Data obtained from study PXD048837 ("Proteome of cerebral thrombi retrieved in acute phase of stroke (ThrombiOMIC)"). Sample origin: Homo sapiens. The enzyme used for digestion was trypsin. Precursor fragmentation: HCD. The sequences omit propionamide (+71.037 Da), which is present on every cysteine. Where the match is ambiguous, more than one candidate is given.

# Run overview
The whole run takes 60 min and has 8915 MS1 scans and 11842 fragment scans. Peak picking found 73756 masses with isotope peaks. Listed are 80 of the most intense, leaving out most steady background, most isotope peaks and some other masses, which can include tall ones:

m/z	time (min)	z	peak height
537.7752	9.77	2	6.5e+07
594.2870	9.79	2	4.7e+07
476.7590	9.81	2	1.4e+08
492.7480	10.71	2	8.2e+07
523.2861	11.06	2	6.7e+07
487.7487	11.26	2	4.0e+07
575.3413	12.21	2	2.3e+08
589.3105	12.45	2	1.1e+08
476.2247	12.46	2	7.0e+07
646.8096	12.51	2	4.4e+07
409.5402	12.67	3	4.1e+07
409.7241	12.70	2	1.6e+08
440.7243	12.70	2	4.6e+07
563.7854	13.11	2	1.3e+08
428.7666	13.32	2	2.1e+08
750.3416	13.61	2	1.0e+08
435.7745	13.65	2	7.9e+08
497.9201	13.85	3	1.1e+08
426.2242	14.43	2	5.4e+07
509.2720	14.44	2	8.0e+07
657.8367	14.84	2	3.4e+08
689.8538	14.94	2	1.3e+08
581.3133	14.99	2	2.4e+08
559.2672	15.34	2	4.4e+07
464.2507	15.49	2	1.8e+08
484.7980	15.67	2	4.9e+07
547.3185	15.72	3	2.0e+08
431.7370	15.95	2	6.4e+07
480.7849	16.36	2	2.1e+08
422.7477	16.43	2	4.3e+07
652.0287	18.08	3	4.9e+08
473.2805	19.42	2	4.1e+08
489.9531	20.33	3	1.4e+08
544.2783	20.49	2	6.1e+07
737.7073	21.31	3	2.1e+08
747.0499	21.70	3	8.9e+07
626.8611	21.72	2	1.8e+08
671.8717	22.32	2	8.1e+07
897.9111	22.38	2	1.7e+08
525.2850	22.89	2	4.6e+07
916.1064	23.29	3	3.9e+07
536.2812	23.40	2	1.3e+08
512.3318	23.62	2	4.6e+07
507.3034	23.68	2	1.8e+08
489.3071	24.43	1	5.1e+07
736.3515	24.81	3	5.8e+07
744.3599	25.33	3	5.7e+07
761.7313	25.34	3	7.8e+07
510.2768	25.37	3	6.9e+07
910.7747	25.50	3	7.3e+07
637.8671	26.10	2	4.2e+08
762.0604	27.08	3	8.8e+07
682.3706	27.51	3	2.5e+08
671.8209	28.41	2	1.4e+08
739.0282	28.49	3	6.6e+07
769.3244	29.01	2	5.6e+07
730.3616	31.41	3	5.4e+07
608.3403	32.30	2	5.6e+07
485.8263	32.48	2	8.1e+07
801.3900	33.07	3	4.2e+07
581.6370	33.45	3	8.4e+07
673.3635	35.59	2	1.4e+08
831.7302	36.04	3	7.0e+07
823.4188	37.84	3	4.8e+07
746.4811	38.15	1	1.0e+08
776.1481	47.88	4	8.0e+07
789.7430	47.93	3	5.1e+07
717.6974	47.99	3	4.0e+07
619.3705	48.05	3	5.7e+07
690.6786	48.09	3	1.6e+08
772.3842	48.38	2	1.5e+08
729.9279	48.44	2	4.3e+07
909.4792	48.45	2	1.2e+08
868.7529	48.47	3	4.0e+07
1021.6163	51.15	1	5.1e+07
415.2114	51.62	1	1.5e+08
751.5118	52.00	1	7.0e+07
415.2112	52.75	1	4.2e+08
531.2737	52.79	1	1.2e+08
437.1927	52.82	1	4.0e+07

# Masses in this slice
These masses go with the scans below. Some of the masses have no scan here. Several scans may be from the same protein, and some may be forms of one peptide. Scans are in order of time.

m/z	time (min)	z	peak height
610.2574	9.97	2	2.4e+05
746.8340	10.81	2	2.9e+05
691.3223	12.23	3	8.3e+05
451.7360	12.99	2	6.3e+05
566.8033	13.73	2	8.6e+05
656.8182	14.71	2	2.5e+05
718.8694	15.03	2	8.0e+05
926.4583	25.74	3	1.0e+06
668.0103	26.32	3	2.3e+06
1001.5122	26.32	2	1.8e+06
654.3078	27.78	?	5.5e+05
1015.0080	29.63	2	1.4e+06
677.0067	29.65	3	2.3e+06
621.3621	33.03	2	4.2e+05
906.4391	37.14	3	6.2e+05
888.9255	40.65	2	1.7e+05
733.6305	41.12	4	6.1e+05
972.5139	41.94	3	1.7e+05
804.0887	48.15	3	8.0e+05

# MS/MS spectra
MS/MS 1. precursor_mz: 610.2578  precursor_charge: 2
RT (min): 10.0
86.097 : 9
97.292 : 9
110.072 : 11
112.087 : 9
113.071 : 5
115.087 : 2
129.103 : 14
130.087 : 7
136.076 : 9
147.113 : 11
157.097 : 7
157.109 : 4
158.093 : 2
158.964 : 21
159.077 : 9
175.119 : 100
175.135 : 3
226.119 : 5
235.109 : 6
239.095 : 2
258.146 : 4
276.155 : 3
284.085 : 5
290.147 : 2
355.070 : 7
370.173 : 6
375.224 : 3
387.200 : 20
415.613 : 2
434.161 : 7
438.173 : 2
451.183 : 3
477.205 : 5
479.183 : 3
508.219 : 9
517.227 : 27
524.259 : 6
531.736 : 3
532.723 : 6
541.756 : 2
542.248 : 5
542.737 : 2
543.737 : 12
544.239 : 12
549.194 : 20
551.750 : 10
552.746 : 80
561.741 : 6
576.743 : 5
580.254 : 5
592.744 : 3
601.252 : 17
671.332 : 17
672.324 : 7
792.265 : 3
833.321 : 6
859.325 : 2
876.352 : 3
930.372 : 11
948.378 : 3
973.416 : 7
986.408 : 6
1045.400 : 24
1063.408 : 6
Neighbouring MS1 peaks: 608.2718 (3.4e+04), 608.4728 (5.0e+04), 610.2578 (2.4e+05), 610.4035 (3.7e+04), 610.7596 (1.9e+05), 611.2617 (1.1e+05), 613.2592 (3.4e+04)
First choice: DAPQDFHPDR with a sodium ion in place of a proton (+21.982 Da) (unlocalised), probability 90%
Matched peaks:
m/z 110.072: imm H
m/z 112.087: imm R-NH3
m/z 157.109: y(1)-H2O
m/z 158.093: y(1)-NH3
m/z 175.119: y(1)
m/z 290.147: y(2)
m/z 370.173: y(3)-NH3
m/z 387.200: y(3)
m/z 524.259: y(4)
m/z 541.756: y(9)^2+
m/z 549.194: b(5)
m/z 601.252: precursor-H2O^2+
m/z 671.332: y(5)
m/z 833.321: b(7)
m/z 930.372: b(8)
m/z 1045.400: b(9)

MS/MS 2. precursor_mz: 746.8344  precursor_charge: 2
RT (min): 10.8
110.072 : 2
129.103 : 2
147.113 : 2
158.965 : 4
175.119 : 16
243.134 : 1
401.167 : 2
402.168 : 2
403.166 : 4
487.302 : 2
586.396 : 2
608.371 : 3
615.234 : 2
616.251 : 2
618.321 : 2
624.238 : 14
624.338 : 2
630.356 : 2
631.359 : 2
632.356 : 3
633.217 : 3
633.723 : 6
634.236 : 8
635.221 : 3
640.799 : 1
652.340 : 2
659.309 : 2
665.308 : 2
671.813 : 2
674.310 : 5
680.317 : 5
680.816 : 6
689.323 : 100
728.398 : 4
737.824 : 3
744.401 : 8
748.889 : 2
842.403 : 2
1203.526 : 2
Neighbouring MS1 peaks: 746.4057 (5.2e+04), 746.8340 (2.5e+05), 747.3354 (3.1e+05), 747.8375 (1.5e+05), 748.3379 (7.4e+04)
First choice: unassigned

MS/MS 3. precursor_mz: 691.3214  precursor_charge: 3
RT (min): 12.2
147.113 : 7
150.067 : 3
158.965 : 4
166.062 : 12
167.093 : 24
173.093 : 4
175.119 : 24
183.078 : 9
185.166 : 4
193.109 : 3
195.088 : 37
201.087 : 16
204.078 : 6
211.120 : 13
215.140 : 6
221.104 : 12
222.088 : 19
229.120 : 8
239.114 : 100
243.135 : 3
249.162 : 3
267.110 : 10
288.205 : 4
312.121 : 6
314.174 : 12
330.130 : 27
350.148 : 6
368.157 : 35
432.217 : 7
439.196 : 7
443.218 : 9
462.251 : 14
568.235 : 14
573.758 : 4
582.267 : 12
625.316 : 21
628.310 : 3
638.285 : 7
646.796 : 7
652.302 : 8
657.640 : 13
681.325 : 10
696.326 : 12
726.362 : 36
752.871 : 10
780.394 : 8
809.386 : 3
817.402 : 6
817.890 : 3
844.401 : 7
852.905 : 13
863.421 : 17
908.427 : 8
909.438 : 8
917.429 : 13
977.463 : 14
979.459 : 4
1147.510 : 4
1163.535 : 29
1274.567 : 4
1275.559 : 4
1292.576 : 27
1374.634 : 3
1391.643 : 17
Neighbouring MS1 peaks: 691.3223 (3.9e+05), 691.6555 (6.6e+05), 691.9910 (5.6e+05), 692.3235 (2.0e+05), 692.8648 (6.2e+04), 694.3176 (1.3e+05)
First choice: THEAEIVEGENHTYCIR, probability 99%
Matched peaks:
m/z 173.093: int EA-CO
m/z 175.119: y(1)
m/z 183.078: int EA-H2O
m/z 201.087: int EA
m/z 211.120: a(2)
m/z 215.140: int EI-CO
m/z 221.104: b(2)-H2O
m/z 229.120: int VE
m/z 239.114: b(2)
m/z 243.135: int EI
m/z 267.110: int HE
m/z 288.205: y(2)
m/z 312.121: int EAE-H2O
m/z 314.174: int AEI
m/z 330.130: int EAE
m/z 350.148: b(3)-H2O
m/z 368.157: b(3)
m/z 432.217: y(6)^2+
m/z 439.196: b(4)
m/z 443.218: int EAEI
m/z 462.251: y(3)
m/z 568.235: b(5)
m/z 573.758: y(9)-NH3^2+
m/z 582.267: y(9)^2+
m/z 625.316: y(4)
m/z 638.285: y(10)-NH3^2+
m/z 646.796: y(10)^2+
m/z 657.640: y(16)^3+
m/z 681.325: b(6)
m/z 696.326: y(11)^2+
m/z 726.362: y(5)
m/z 752.871: y(12)^2+
m/z 780.394: b(7)
m/z 844.401: y(14)-NH3^2+
m/z 852.905: y(14)^2+
m/z 863.421: y(6)
m/z 908.427: y(15)-H2O^2+
m/z 909.438: b(8)
m/z 917.429: y(15)^2+
m/z 977.463: y(7)
m/z 1163.535: y(9)
m/z 1274.567: y(10)-H2O
m/z 1275.559: y(10)-NH3
m/z 1292.576: y(10)
m/z 1374.634: y(11)-NH3
m/z 1391.643: y(11)

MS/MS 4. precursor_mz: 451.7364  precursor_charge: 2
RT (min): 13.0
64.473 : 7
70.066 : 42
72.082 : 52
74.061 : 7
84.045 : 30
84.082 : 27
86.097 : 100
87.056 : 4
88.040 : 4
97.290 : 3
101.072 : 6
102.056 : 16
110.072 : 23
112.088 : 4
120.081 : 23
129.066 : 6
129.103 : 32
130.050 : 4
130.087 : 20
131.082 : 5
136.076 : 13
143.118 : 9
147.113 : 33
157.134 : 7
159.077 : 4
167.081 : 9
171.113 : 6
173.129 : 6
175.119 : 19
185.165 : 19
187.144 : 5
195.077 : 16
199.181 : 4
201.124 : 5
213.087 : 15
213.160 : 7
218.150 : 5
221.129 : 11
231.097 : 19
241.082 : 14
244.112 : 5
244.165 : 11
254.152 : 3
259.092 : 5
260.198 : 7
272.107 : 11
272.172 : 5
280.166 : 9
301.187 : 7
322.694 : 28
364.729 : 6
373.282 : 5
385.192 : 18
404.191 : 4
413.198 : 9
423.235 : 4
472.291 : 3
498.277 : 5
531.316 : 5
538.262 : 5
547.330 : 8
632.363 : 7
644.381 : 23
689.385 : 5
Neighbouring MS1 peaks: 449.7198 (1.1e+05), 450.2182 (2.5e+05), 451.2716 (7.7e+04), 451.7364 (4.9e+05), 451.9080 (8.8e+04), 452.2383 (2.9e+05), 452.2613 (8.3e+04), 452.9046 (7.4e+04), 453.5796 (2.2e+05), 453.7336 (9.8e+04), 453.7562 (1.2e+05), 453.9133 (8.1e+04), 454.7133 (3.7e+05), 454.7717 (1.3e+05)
First choice: EEPCLLK, probability 99%
Matched peaks:
m/z 70.066: imm P
m/z 84.045: imm E-H2O
m/z 84.082: imm K-NH3
m/z 86.097: imm L/I
m/z 102.056: a(1)
m/z 129.103: y(1)-H2O
m/z 130.087: y(1)-NH3
m/z 147.113: y(1)
m/z 231.097: a(2)
m/z 241.082: b(2)-H2O
m/z 259.092: b(2)
m/z 260.198: y(2)
m/z 322.694: y(5)^2+
m/z 373.282: y(3)
m/z 385.192: int PCL
m/z 498.277: int PCLL
m/z 547.330: y(4)
m/z 644.381: y(5)

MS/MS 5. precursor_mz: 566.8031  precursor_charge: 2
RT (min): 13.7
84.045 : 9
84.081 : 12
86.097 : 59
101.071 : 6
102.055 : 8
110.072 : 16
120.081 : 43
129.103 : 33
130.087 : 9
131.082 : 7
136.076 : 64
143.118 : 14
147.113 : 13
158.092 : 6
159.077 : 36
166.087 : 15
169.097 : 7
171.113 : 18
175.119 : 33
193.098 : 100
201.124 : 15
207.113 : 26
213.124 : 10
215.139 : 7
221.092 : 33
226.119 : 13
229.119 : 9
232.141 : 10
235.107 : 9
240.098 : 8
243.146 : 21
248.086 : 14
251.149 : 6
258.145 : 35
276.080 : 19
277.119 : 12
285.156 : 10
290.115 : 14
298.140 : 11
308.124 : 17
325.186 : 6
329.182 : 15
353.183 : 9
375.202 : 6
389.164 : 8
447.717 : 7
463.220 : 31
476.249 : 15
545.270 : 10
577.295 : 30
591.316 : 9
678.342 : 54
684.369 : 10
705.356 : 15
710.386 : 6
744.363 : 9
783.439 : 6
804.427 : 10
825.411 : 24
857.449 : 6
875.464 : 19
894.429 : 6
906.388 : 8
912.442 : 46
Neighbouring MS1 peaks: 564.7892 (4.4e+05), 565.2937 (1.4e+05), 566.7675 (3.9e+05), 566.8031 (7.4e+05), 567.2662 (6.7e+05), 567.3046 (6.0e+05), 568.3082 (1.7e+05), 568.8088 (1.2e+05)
First choice: TGVAVNKPAEF, probability 99%
Matched peaks:
m/z 84.045: imm E-H2O
m/z 84.081: imm K-NH3
m/z 102.055: imm E
m/z 120.081: imm F
m/z 131.082: a(2)
m/z 159.077: b(2)
m/z 166.087: y(1)
m/z 258.145: b(3)
m/z 277.119: y(2)-H2O
m/z 285.156: int AVN
m/z 298.140: int PAE
m/z 329.182: b(4)
m/z 353.183: y(6)^2+
m/z 463.220: y(4)
m/z 591.316: y(5)
m/z 705.356: y(6)
m/z 804.427: y(7)
m/z 857.449: y(8)-H2O
m/z 875.464: y(8)

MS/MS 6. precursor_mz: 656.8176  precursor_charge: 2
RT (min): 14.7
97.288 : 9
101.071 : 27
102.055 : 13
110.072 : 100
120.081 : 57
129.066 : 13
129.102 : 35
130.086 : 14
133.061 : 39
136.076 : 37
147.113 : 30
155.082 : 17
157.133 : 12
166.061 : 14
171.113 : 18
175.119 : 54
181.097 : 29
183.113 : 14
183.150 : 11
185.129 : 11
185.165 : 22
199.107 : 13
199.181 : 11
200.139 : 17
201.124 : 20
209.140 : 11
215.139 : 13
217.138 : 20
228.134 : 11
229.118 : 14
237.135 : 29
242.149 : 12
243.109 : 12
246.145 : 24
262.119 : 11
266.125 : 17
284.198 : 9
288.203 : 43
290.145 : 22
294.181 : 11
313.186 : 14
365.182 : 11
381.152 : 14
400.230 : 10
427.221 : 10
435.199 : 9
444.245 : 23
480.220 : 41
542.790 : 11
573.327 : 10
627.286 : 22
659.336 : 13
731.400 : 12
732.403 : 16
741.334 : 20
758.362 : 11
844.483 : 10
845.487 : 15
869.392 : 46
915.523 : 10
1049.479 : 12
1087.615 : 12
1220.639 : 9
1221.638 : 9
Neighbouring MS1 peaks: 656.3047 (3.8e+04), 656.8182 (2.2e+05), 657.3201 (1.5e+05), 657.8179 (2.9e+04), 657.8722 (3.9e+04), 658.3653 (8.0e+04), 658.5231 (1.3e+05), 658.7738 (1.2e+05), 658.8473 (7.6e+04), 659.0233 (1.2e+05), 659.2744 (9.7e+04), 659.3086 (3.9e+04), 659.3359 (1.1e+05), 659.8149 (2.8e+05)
First choice: HQDVFNQPTLN, probability 99%
Matched peaks:
m/z 101.071: imm Q
m/z 110.072: imm H
m/z 120.081: imm F
m/z 133.061: y(1)
m/z 228.134: y(2)-H2O
m/z 229.118: y(2)-NH3
m/z 246.145: y(2)
m/z 266.125: b(2)
m/z 381.152: b(3)
m/z 427.221: y(4)-NH3
m/z 435.199: b(7)^2+
m/z 444.245: y(4)
m/z 480.220: b(4)
m/z 627.286: b(5)
m/z 741.334: b(6)
m/z 869.392: b(7)
m/z 1049.479: b(9)-H2O

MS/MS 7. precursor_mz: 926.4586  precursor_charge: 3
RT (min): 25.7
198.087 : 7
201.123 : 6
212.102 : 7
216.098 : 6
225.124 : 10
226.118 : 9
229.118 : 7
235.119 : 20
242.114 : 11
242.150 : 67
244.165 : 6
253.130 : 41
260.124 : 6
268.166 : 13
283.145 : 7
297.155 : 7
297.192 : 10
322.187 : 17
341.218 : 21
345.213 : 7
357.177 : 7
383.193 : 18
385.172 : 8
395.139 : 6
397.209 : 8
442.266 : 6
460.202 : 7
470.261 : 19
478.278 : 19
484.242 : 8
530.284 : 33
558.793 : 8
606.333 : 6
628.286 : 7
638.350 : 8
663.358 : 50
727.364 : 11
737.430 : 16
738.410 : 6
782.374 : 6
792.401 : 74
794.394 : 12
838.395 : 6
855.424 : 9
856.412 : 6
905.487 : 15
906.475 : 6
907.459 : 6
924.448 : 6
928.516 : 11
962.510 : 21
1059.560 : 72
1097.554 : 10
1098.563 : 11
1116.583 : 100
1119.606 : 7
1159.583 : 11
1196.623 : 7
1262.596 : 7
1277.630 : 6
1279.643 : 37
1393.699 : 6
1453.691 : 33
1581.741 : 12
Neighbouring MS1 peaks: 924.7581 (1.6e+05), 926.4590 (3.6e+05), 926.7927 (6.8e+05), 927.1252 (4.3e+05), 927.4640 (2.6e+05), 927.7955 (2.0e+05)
First choice: LQVEPAVDTSGVQCYGPGIEGQGVFR, probability 99%
Matched peaks:
m/z 201.123: int VE-CO
m/z 212.102: int GPG
m/z 225.124: b(2)-NH3
m/z 229.118: int VE
m/z 242.150: b(2)
m/z 268.166: int PAV
m/z 322.187: y(2)
m/z 341.218: b(3)
m/z 357.177: int QVE
m/z 383.193: int PAVD
m/z 395.139: int CYG
m/z 397.209: int VEPA
m/z 442.266: a(4)
m/z 470.261: b(4)
m/z 478.278: y(4)
m/z 484.242: int PAVDT
m/z 530.284: y(10)^2+
m/z 558.793: y(11)^2+
m/z 606.333: y(5)
m/z 638.350: b(6)
m/z 663.358: y(6)
m/z 782.374: y(14)-H2O^2+
m/z 792.401: y(7)
m/z 905.487: y(8)
m/z 962.510: y(9)
m/z 1059.560: y(10)
m/z 1097.554: b(11)
m/z 1098.563: y(11)-H2O
m/z 1116.583: y(11)
m/z 1196.623: b(12)
m/z 1279.643: y(12)
m/z 1453.691: y(13)
m/z 1581.741: y(14)

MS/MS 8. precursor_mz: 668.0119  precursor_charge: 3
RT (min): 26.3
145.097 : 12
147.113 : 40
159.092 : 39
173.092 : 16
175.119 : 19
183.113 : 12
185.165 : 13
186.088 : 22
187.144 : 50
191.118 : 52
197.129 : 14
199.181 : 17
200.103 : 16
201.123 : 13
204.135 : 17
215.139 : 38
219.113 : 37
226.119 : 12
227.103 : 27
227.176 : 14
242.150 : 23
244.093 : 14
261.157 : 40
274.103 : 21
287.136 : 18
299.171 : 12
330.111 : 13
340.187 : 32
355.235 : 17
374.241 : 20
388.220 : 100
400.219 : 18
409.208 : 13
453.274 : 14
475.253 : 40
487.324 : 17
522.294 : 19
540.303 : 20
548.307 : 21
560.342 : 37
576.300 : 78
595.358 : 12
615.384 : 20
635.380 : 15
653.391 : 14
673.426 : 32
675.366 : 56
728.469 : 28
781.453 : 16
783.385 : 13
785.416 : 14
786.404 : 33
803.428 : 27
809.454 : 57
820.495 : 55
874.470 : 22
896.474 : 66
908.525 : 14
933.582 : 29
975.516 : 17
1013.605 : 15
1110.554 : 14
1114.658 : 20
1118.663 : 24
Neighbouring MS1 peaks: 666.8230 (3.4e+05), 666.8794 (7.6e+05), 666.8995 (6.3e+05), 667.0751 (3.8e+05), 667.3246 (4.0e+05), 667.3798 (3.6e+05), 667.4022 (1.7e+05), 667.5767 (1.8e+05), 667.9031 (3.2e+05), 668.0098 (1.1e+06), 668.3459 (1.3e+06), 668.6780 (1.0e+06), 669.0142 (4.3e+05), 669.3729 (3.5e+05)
First choice: IPEISIQDMTAQVTSPSGK, probability 99%
Matched peaks:
m/z 147.113: y(1)
m/z 204.135: y(2)
m/z 299.171: int AQV
m/z 340.187: b(3)
m/z 388.220: y(4)
m/z 400.219: int TAQV
m/z 453.274: b(4)
m/z 475.253: y(5)
m/z 522.294: b(5)-H2O
m/z 540.303: b(5)
m/z 576.300: y(6)
m/z 635.380: b(6)-H2O
m/z 653.391: b(6)
m/z 675.366: y(7)
m/z 781.453: b(7)
m/z 785.416: y(8)-H2O
m/z 786.404: y(8)-NH3
m/z 803.428: y(8)
m/z 874.470: y(9)
m/z 896.474: b(8)
m/z 975.516: y(10)
m/z 1110.554: b(10)-H2O
Likely interfering peptide: FATGDIIQIINK (2+), giving b(2) 219.113, y(2) 261.157, y(3) 374.241, y(4) 487.324, y(5) 615.384, y(6) 728.469, y(9) 1013.605

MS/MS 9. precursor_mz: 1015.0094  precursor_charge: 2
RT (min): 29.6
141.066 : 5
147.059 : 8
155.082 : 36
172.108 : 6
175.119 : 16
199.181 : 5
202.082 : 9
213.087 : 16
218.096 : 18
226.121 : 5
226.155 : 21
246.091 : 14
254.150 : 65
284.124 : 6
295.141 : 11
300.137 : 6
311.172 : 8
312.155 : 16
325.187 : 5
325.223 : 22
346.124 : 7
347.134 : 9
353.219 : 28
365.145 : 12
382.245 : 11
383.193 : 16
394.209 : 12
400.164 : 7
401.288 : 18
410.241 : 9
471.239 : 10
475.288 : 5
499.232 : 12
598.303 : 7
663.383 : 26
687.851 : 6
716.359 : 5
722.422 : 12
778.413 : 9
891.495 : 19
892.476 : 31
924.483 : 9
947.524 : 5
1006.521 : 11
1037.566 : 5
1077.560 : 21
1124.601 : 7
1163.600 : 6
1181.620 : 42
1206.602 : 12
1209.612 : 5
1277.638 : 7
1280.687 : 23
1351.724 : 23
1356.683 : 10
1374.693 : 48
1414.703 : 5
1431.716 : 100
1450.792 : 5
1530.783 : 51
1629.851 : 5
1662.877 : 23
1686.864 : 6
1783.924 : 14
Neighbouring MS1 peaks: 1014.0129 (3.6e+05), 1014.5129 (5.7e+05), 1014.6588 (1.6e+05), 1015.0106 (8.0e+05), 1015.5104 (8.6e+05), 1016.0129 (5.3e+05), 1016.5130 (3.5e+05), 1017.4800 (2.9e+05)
First choice: CAPGVVGPAEADIDFDIIR, probability 99%
Matched peaks:
m/z 147.059: a(1)
m/z 155.082: int PG
m/z 175.119: y(1)
m/z 218.096: a(2)
m/z 226.121: int APG
m/z 246.091: b(2)
m/z 254.150: int PGV
m/z 325.187: int APGV
m/z 353.219: int PGVV
m/z 400.164: b(4)
m/z 401.288: y(3)
m/z 410.241: int PGVVG
m/z 471.239: a(5)
m/z 499.232: b(5)
m/z 598.303: b(6)
m/z 663.383: y(5)
m/z 687.851: y(12)^2+
m/z 716.359: y(13)^2+
m/z 778.413: y(6)
m/z 891.495: y(7)
m/z 1006.521: y(8)
m/z 1077.560: y(9)
m/z 1206.602: y(10)
m/z 1277.638: y(11)
m/z 1356.683: y(12)-H2O
m/z 1374.693: y(12)
m/z 1431.716: y(13)
m/z 1530.783: y(14)
m/z 1629.851: y(15)
m/z 1686.864: y(16)
m/z 1783.924: y(17)
Likely interfering peptide: NSYPDVAVGSLSDSVTIFR (2+), giving b(2) 202.082, b(3) 365.145, y(6) 722.422, y(8) 924.483, y(9) 1037.566, y(10) 1124.601, y(11) 1181.620, y(12) 1280.687, y(13) 1351.724, y(14) 1450.792, y(16) 1662.877

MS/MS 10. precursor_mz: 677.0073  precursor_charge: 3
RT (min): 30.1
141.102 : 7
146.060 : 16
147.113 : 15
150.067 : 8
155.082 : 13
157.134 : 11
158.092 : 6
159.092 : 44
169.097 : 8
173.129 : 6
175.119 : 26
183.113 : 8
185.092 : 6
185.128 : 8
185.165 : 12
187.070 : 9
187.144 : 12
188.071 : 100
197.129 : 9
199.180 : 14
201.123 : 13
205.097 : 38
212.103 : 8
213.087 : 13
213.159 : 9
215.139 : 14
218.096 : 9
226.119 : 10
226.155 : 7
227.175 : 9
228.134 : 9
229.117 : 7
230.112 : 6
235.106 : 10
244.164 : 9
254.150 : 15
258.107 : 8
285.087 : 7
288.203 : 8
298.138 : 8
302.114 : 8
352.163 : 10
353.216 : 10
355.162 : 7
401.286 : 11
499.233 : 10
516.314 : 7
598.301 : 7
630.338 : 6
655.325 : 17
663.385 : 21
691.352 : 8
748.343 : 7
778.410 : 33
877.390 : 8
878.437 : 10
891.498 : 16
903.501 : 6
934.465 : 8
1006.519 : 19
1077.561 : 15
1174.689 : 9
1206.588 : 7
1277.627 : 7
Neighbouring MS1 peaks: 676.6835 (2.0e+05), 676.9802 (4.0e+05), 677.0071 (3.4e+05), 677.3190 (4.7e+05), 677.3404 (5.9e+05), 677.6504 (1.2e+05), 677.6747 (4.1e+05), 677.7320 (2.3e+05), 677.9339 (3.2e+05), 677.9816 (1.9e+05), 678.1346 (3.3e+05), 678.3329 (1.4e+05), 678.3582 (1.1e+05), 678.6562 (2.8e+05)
Same neutral mass as scan 9, at another charge and at about the same time. The peaks in common include that scan's y(3), y(5), y(6), y(7), y(8), y(9), y(10) and y(11).
First choice: CAPGVVGPAEADIDFDIIR, probability 99%
Matched peaks:
m/z 158.092: y(1)-NH3
m/z 175.119: y(1)
m/z 218.096: a(2)
m/z 226.119: int APG
m/z 254.150: int PGV
m/z 288.203: y(2)
m/z 298.138: int PAE
m/z 353.216: int PGVV
m/z 355.162: int GPAE
m/z 401.286: y(3)
m/z 499.233: b(5)
m/z 516.314: y(4)
m/z 598.301: b(6)
m/z 655.325: b(7)
m/z 663.385: y(5)
m/z 778.410: y(6)
m/z 891.498: y(7)
m/z 1006.519: y(8)
m/z 1077.561: y(9)
m/z 1206.588: y(10)
m/z 1277.627: y(11)

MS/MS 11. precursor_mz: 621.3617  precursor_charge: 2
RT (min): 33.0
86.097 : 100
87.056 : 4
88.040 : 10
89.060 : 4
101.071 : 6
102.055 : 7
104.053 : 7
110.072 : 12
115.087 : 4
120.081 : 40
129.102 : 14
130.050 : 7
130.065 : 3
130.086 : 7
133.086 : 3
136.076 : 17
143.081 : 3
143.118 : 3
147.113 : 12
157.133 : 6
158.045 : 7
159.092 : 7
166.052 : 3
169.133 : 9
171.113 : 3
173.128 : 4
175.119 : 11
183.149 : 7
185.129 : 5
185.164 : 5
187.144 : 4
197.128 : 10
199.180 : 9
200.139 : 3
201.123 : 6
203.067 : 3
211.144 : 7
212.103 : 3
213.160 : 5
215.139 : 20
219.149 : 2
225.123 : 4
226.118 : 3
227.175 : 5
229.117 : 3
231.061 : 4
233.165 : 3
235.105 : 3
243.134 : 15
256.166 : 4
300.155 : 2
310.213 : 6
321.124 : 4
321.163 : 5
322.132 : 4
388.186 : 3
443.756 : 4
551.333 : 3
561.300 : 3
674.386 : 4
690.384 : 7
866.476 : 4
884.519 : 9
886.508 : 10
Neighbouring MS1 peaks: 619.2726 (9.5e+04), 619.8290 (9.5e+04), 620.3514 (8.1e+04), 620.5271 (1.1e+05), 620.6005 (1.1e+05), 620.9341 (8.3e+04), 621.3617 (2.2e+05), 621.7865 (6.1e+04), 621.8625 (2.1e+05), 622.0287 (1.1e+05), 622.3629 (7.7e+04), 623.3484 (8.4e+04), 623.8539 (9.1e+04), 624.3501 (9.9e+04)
First choice: ELLPVLIS(fo)AMK, probability 30%
Matched peaks:
m/z 86.097: imm L/I
m/z 102.055: a(1)
m/z 104.053: imm M
m/z 129.102: y(1)-H2O
m/z 130.086: y(1)-NH3
m/z 147.113: y(1)
m/z 215.139: a(2)
m/z 225.123: b(2)-H2O
m/z 243.134: b(2)
m/z 300.155: int IS(fo)A
m/z 310.213: int LPV
m/z 443.756: y(8)^2+
m/z 690.384: y(6)
m/z 886.508: y(8)

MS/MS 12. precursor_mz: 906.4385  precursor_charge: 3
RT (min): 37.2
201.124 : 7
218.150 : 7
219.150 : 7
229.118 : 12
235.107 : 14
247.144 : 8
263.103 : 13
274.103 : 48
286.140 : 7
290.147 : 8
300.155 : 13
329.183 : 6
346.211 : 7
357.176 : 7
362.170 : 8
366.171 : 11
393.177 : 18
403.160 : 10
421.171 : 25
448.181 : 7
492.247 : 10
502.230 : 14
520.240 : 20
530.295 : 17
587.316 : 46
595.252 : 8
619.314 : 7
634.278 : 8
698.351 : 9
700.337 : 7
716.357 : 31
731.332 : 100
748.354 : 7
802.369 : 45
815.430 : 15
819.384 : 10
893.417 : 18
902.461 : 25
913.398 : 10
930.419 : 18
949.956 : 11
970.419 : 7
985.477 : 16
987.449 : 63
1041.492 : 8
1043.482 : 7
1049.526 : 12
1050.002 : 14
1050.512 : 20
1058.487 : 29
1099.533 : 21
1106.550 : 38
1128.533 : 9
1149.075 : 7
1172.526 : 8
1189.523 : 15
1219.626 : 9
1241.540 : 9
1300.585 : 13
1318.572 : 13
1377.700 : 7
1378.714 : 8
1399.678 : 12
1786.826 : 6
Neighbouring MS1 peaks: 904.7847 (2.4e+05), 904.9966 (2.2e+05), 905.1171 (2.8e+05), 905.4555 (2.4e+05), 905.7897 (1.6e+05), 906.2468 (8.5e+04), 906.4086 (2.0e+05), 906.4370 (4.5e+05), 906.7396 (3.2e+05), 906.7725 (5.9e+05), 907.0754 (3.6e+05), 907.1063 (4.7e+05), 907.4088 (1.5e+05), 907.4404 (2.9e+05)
First choice: SADFVVEAIGDDVGTLGFSVEGPSQAK and a sodium ion in place of a proton (+21.982 Da), position not fixed by the fragments, probability 90%
Matched peaks:
m/z 201.124: y(2)-NH3
m/z 218.150: y(2)
m/z 219.150: int FV-CO
m/z 229.118: int VE
m/z 235.107: int FS
m/z 247.144: int FV
m/z 263.103: int DF
m/z 274.103: b(3)
m/z 286.140: int IGD
m/z 300.155: int VEA
m/z 329.183: y(3)-NH3
m/z 346.211: y(3)
m/z 357.176: int AIGD
m/z 362.170: int DFV
m/z 393.177: a(4)
m/z 403.160: b(4)-H2O
m/z 421.171: b(4)
m/z 492.247: a(5)
m/z 502.230: b(5)-H2O
m/z 520.240: b(5)
m/z 530.295: y(5)
m/z 587.316: y(6)
m/z 619.314: b(6)
m/z 698.351: y(7)-H2O
m/z 716.357: y(7)
m/z 748.354: b(7)
m/z 815.430: y(8)
m/z 819.384: b(8)
m/z 893.417: y(18)^2+
m/z 902.461: y(9)
m/z 949.956: y(19)^2+
m/z 985.477: y(20)^2+
m/z 1041.492: y(21)-NH3^2+
m/z 1049.526: y(10)
m/z 1050.002: y(21)^2+
m/z 1050.512: y(21)^2+ M+1
m/z 1099.533: y(22)^2+
m/z 1106.550: y(11)
m/z 1149.075: y(23)^2+
m/z 1219.626: y(12)
m/z 1241.540: b(12)
m/z 1377.700: y(14)
m/z 1378.714: y(14) M+1

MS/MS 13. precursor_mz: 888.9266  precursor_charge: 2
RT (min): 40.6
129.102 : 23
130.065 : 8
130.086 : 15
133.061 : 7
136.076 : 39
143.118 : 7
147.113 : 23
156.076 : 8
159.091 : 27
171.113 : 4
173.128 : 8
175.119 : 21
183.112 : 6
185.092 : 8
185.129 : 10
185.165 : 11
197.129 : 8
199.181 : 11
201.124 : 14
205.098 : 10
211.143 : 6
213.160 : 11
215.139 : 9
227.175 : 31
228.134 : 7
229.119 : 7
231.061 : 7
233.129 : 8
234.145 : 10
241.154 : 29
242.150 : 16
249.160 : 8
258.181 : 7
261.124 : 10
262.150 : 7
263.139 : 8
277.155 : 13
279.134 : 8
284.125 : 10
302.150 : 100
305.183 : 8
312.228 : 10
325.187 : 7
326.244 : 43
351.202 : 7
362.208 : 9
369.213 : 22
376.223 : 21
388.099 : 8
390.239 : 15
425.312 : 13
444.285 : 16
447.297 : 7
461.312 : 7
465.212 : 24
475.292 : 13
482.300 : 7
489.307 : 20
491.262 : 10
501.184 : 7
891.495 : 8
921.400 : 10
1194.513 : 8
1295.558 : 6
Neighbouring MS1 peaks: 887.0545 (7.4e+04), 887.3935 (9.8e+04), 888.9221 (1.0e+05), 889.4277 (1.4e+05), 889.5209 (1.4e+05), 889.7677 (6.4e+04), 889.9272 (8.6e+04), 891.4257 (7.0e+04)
First choice: (fo)-VLQLTSWDEDAWASK, probability 80%
Matched peaks:
m/z 129.102: y(1)-H2O
m/z 130.086: y(1)-NH3
m/z 147.113: y(1)
m/z 159.091: imm W
m/z 213.160: a(2)
m/z 234.145: y(2)
m/z 241.154: b(2)
m/z 305.183: y(3)
m/z 351.202: b(3)-H2O
m/z 369.213: b(3)
m/z 482.300: b(4)
m/z 491.262: y(4)
m/z 921.400: y(8)
m/z 1194.513: y(10)
m/z 1295.558: y(11)

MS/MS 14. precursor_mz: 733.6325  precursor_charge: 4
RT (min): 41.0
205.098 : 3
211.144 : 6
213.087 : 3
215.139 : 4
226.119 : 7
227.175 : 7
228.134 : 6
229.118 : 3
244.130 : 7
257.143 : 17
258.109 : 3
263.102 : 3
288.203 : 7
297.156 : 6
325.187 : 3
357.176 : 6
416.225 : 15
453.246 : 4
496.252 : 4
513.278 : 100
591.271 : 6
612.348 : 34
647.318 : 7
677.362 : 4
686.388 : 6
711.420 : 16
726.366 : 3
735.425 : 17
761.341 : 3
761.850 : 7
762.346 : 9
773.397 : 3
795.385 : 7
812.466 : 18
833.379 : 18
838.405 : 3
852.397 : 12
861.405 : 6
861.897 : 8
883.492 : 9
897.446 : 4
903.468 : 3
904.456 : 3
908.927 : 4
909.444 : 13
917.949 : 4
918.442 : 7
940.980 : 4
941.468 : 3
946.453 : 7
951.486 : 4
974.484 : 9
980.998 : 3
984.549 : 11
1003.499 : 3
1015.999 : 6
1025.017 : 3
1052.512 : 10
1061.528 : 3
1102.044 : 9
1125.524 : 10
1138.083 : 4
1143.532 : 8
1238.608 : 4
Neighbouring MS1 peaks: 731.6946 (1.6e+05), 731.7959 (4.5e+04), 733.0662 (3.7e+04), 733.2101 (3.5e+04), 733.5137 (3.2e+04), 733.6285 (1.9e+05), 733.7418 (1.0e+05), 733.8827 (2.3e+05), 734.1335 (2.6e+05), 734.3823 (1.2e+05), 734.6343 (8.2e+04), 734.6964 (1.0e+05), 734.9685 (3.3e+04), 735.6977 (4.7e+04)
First choice: VGSAADIPINISETDLSLLTATVVPPSGR with a potassium ion in place of a proton (+37.956 Da); the site is not settled, probability 40%
Matched peaks:
m/z 211.144: int IP
m/z 215.139: int LT
m/z 226.119: b(3)-H2O
m/z 227.175: int LL
m/z 228.134: int IN
m/z 229.118: int DI
m/z 244.130: b(3)
m/z 257.143: y(5)^2+
m/z 258.109: int AAD
m/z 297.156: b(4)-H2O
m/z 325.187: int PIN
m/z 416.225: y(4)
m/z 496.252: y(5)-NH3
m/z 513.278: y(5)
m/z 612.348: y(6)
m/z 711.420: y(7)
m/z 812.466: y(8)
m/z 883.492: y(9)
m/z 897.446: y(17)^2+
m/z 940.980: y(18)^2+
m/z 984.549: y(10)

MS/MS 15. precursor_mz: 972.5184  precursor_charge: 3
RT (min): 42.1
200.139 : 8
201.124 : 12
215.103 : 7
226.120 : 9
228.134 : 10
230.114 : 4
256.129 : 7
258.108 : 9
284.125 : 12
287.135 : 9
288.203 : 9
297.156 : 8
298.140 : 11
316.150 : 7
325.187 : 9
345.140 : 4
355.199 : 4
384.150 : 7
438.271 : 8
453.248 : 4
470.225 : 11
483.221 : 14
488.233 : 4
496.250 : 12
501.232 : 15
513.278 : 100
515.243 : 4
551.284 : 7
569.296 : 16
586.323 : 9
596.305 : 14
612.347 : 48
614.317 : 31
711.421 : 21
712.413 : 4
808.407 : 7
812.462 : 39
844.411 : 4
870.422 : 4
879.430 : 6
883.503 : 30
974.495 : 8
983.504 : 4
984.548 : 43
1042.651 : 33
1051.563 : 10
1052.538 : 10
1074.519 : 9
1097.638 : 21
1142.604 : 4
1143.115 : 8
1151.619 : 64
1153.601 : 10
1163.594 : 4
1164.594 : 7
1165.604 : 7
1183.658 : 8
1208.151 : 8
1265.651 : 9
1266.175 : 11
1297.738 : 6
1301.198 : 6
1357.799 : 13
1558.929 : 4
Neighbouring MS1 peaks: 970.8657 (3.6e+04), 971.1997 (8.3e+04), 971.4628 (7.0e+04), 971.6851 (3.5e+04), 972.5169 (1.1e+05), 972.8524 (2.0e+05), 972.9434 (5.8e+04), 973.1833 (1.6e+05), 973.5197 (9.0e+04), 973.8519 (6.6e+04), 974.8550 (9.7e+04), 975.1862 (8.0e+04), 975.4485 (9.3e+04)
First choice: VGSAADIPINISETDLSLLTATVVPPSGR + a sodium ion in place of a proton (+21.982 Da) (site open), probability 40%
Matched peaks:
m/z 200.139: int IN-CO
m/z 201.124: int IS
m/z 226.120: b(3)-H2O
m/z 228.134: int IN
m/z 230.114: int SAA
m/z 258.108: int AAD
m/z 287.135: int GSAA
m/z 297.156: b(4)-H2O
m/z 325.187: int PIN
m/z 345.140: int SAAD
m/z 438.271: int IPIN
m/z 483.221: b(6)-H2O
m/z 496.250: y(5)-NH3
m/z 501.232: b(6)
m/z 513.278: y(5)
m/z 586.323: a(7)
m/z 596.305: b(7)-H2O
m/z 612.347: y(6)
m/z 614.317: b(7)
m/z 711.421: y(7)
m/z 812.462: y(8)
m/z 883.503: y(9)
m/z 984.548: y(10)
m/z 1051.563: b(11)
m/z 1097.638: y(11)
m/z 1142.604: y(22)-H2O^2+
m/z 1143.115: y(22)-NH3^2+
m/z 1151.619: y(22)^2+
m/z 1208.151: y(23)^2+
m/z 1265.651: y(24)^2+
m/z 1297.738: y(13)
m/z 1301.198: y(25)^2+

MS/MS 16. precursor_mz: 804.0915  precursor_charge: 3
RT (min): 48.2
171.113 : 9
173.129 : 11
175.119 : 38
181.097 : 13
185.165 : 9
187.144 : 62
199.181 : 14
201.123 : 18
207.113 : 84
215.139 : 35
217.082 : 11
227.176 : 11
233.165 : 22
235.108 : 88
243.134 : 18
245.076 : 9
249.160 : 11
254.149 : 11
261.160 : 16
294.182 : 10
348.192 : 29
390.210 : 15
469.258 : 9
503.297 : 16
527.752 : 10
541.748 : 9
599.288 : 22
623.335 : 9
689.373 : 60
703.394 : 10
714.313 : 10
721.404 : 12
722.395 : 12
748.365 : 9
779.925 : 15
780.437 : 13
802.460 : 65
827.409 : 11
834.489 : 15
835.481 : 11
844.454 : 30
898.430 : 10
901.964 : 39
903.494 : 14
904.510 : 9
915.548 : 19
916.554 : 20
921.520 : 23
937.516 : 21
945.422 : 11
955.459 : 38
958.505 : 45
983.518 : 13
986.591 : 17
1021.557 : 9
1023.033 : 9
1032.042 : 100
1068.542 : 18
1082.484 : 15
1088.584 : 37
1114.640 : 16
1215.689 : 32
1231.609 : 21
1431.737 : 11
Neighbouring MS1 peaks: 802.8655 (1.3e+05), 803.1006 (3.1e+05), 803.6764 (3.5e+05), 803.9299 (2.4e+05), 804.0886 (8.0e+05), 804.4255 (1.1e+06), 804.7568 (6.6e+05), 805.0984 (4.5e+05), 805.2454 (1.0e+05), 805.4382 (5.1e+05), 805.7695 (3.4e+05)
First choice: unidentified

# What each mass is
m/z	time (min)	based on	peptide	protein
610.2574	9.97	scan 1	DAPQDFHPDR with a sodium ion in place of a proton (+21.982 Da) (unlocalised)	FLNA
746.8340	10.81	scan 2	no label	-
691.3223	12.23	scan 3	THEAEIVEGENHTYCIR	FLNA
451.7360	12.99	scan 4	EEPCLLK	FLNA (or a close relative)
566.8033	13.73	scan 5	TGVAVNKPAEF	FLNA
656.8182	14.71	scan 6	HQDVFNQPTLN	FAH
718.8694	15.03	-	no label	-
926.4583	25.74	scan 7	LQVEPAVDTSGVQCYGPGIEGQGVFR	FLNA
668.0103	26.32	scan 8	IPEISIQDMTAQVTSPSGK	FLNA
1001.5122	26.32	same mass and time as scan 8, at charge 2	IPEISIQDMTAQVTSPSGK	FLNA
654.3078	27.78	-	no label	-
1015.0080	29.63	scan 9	CAPGVVGPAEADIDFDIIR	FLNA
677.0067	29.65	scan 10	CAPGVVGPAEADIDFDIIR	FLNA
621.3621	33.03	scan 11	ELLPVLIS(fo)AMK (only a guess)	VCL, if the peptide is right
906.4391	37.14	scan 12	SADFVVEAIGDDVGTLGFSVEGPSQAK plus a sodium ion in place of a proton (+21.982 Da), site not determined	FLNA
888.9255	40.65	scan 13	(fo)-VLQLTSWDEDAWASK (uncertain)	VCL, if the peptide is right
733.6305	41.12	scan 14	VGSAADIPINISETDLSLLTATVVPPSGR + a potassium ion in place of a proton (+37.956 Da) (site open) (only a guess)	FLNA, if the peptide is right
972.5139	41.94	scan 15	VGSAADIPINISETDLSLLTATVVPPSGR plus a sodium ion in place of a proton (+21.982 Da), site not determined (only a guess)	FLNA, if the peptide is right
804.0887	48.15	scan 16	no label	-

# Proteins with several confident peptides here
- Scans 1, 3, 4, 5, 7, 8, 9, 10 and 12: 8 peptides of Filamin-A (FLNA, P21333). These scans cover residues 594-620, 665-674, 685-695, 810-828, 1247-1272, 1994-2000 and 2166-2201 of its 2647 residues. 1 of the peptides could also come from a close relative. Scans 14 and 15 may belong here too.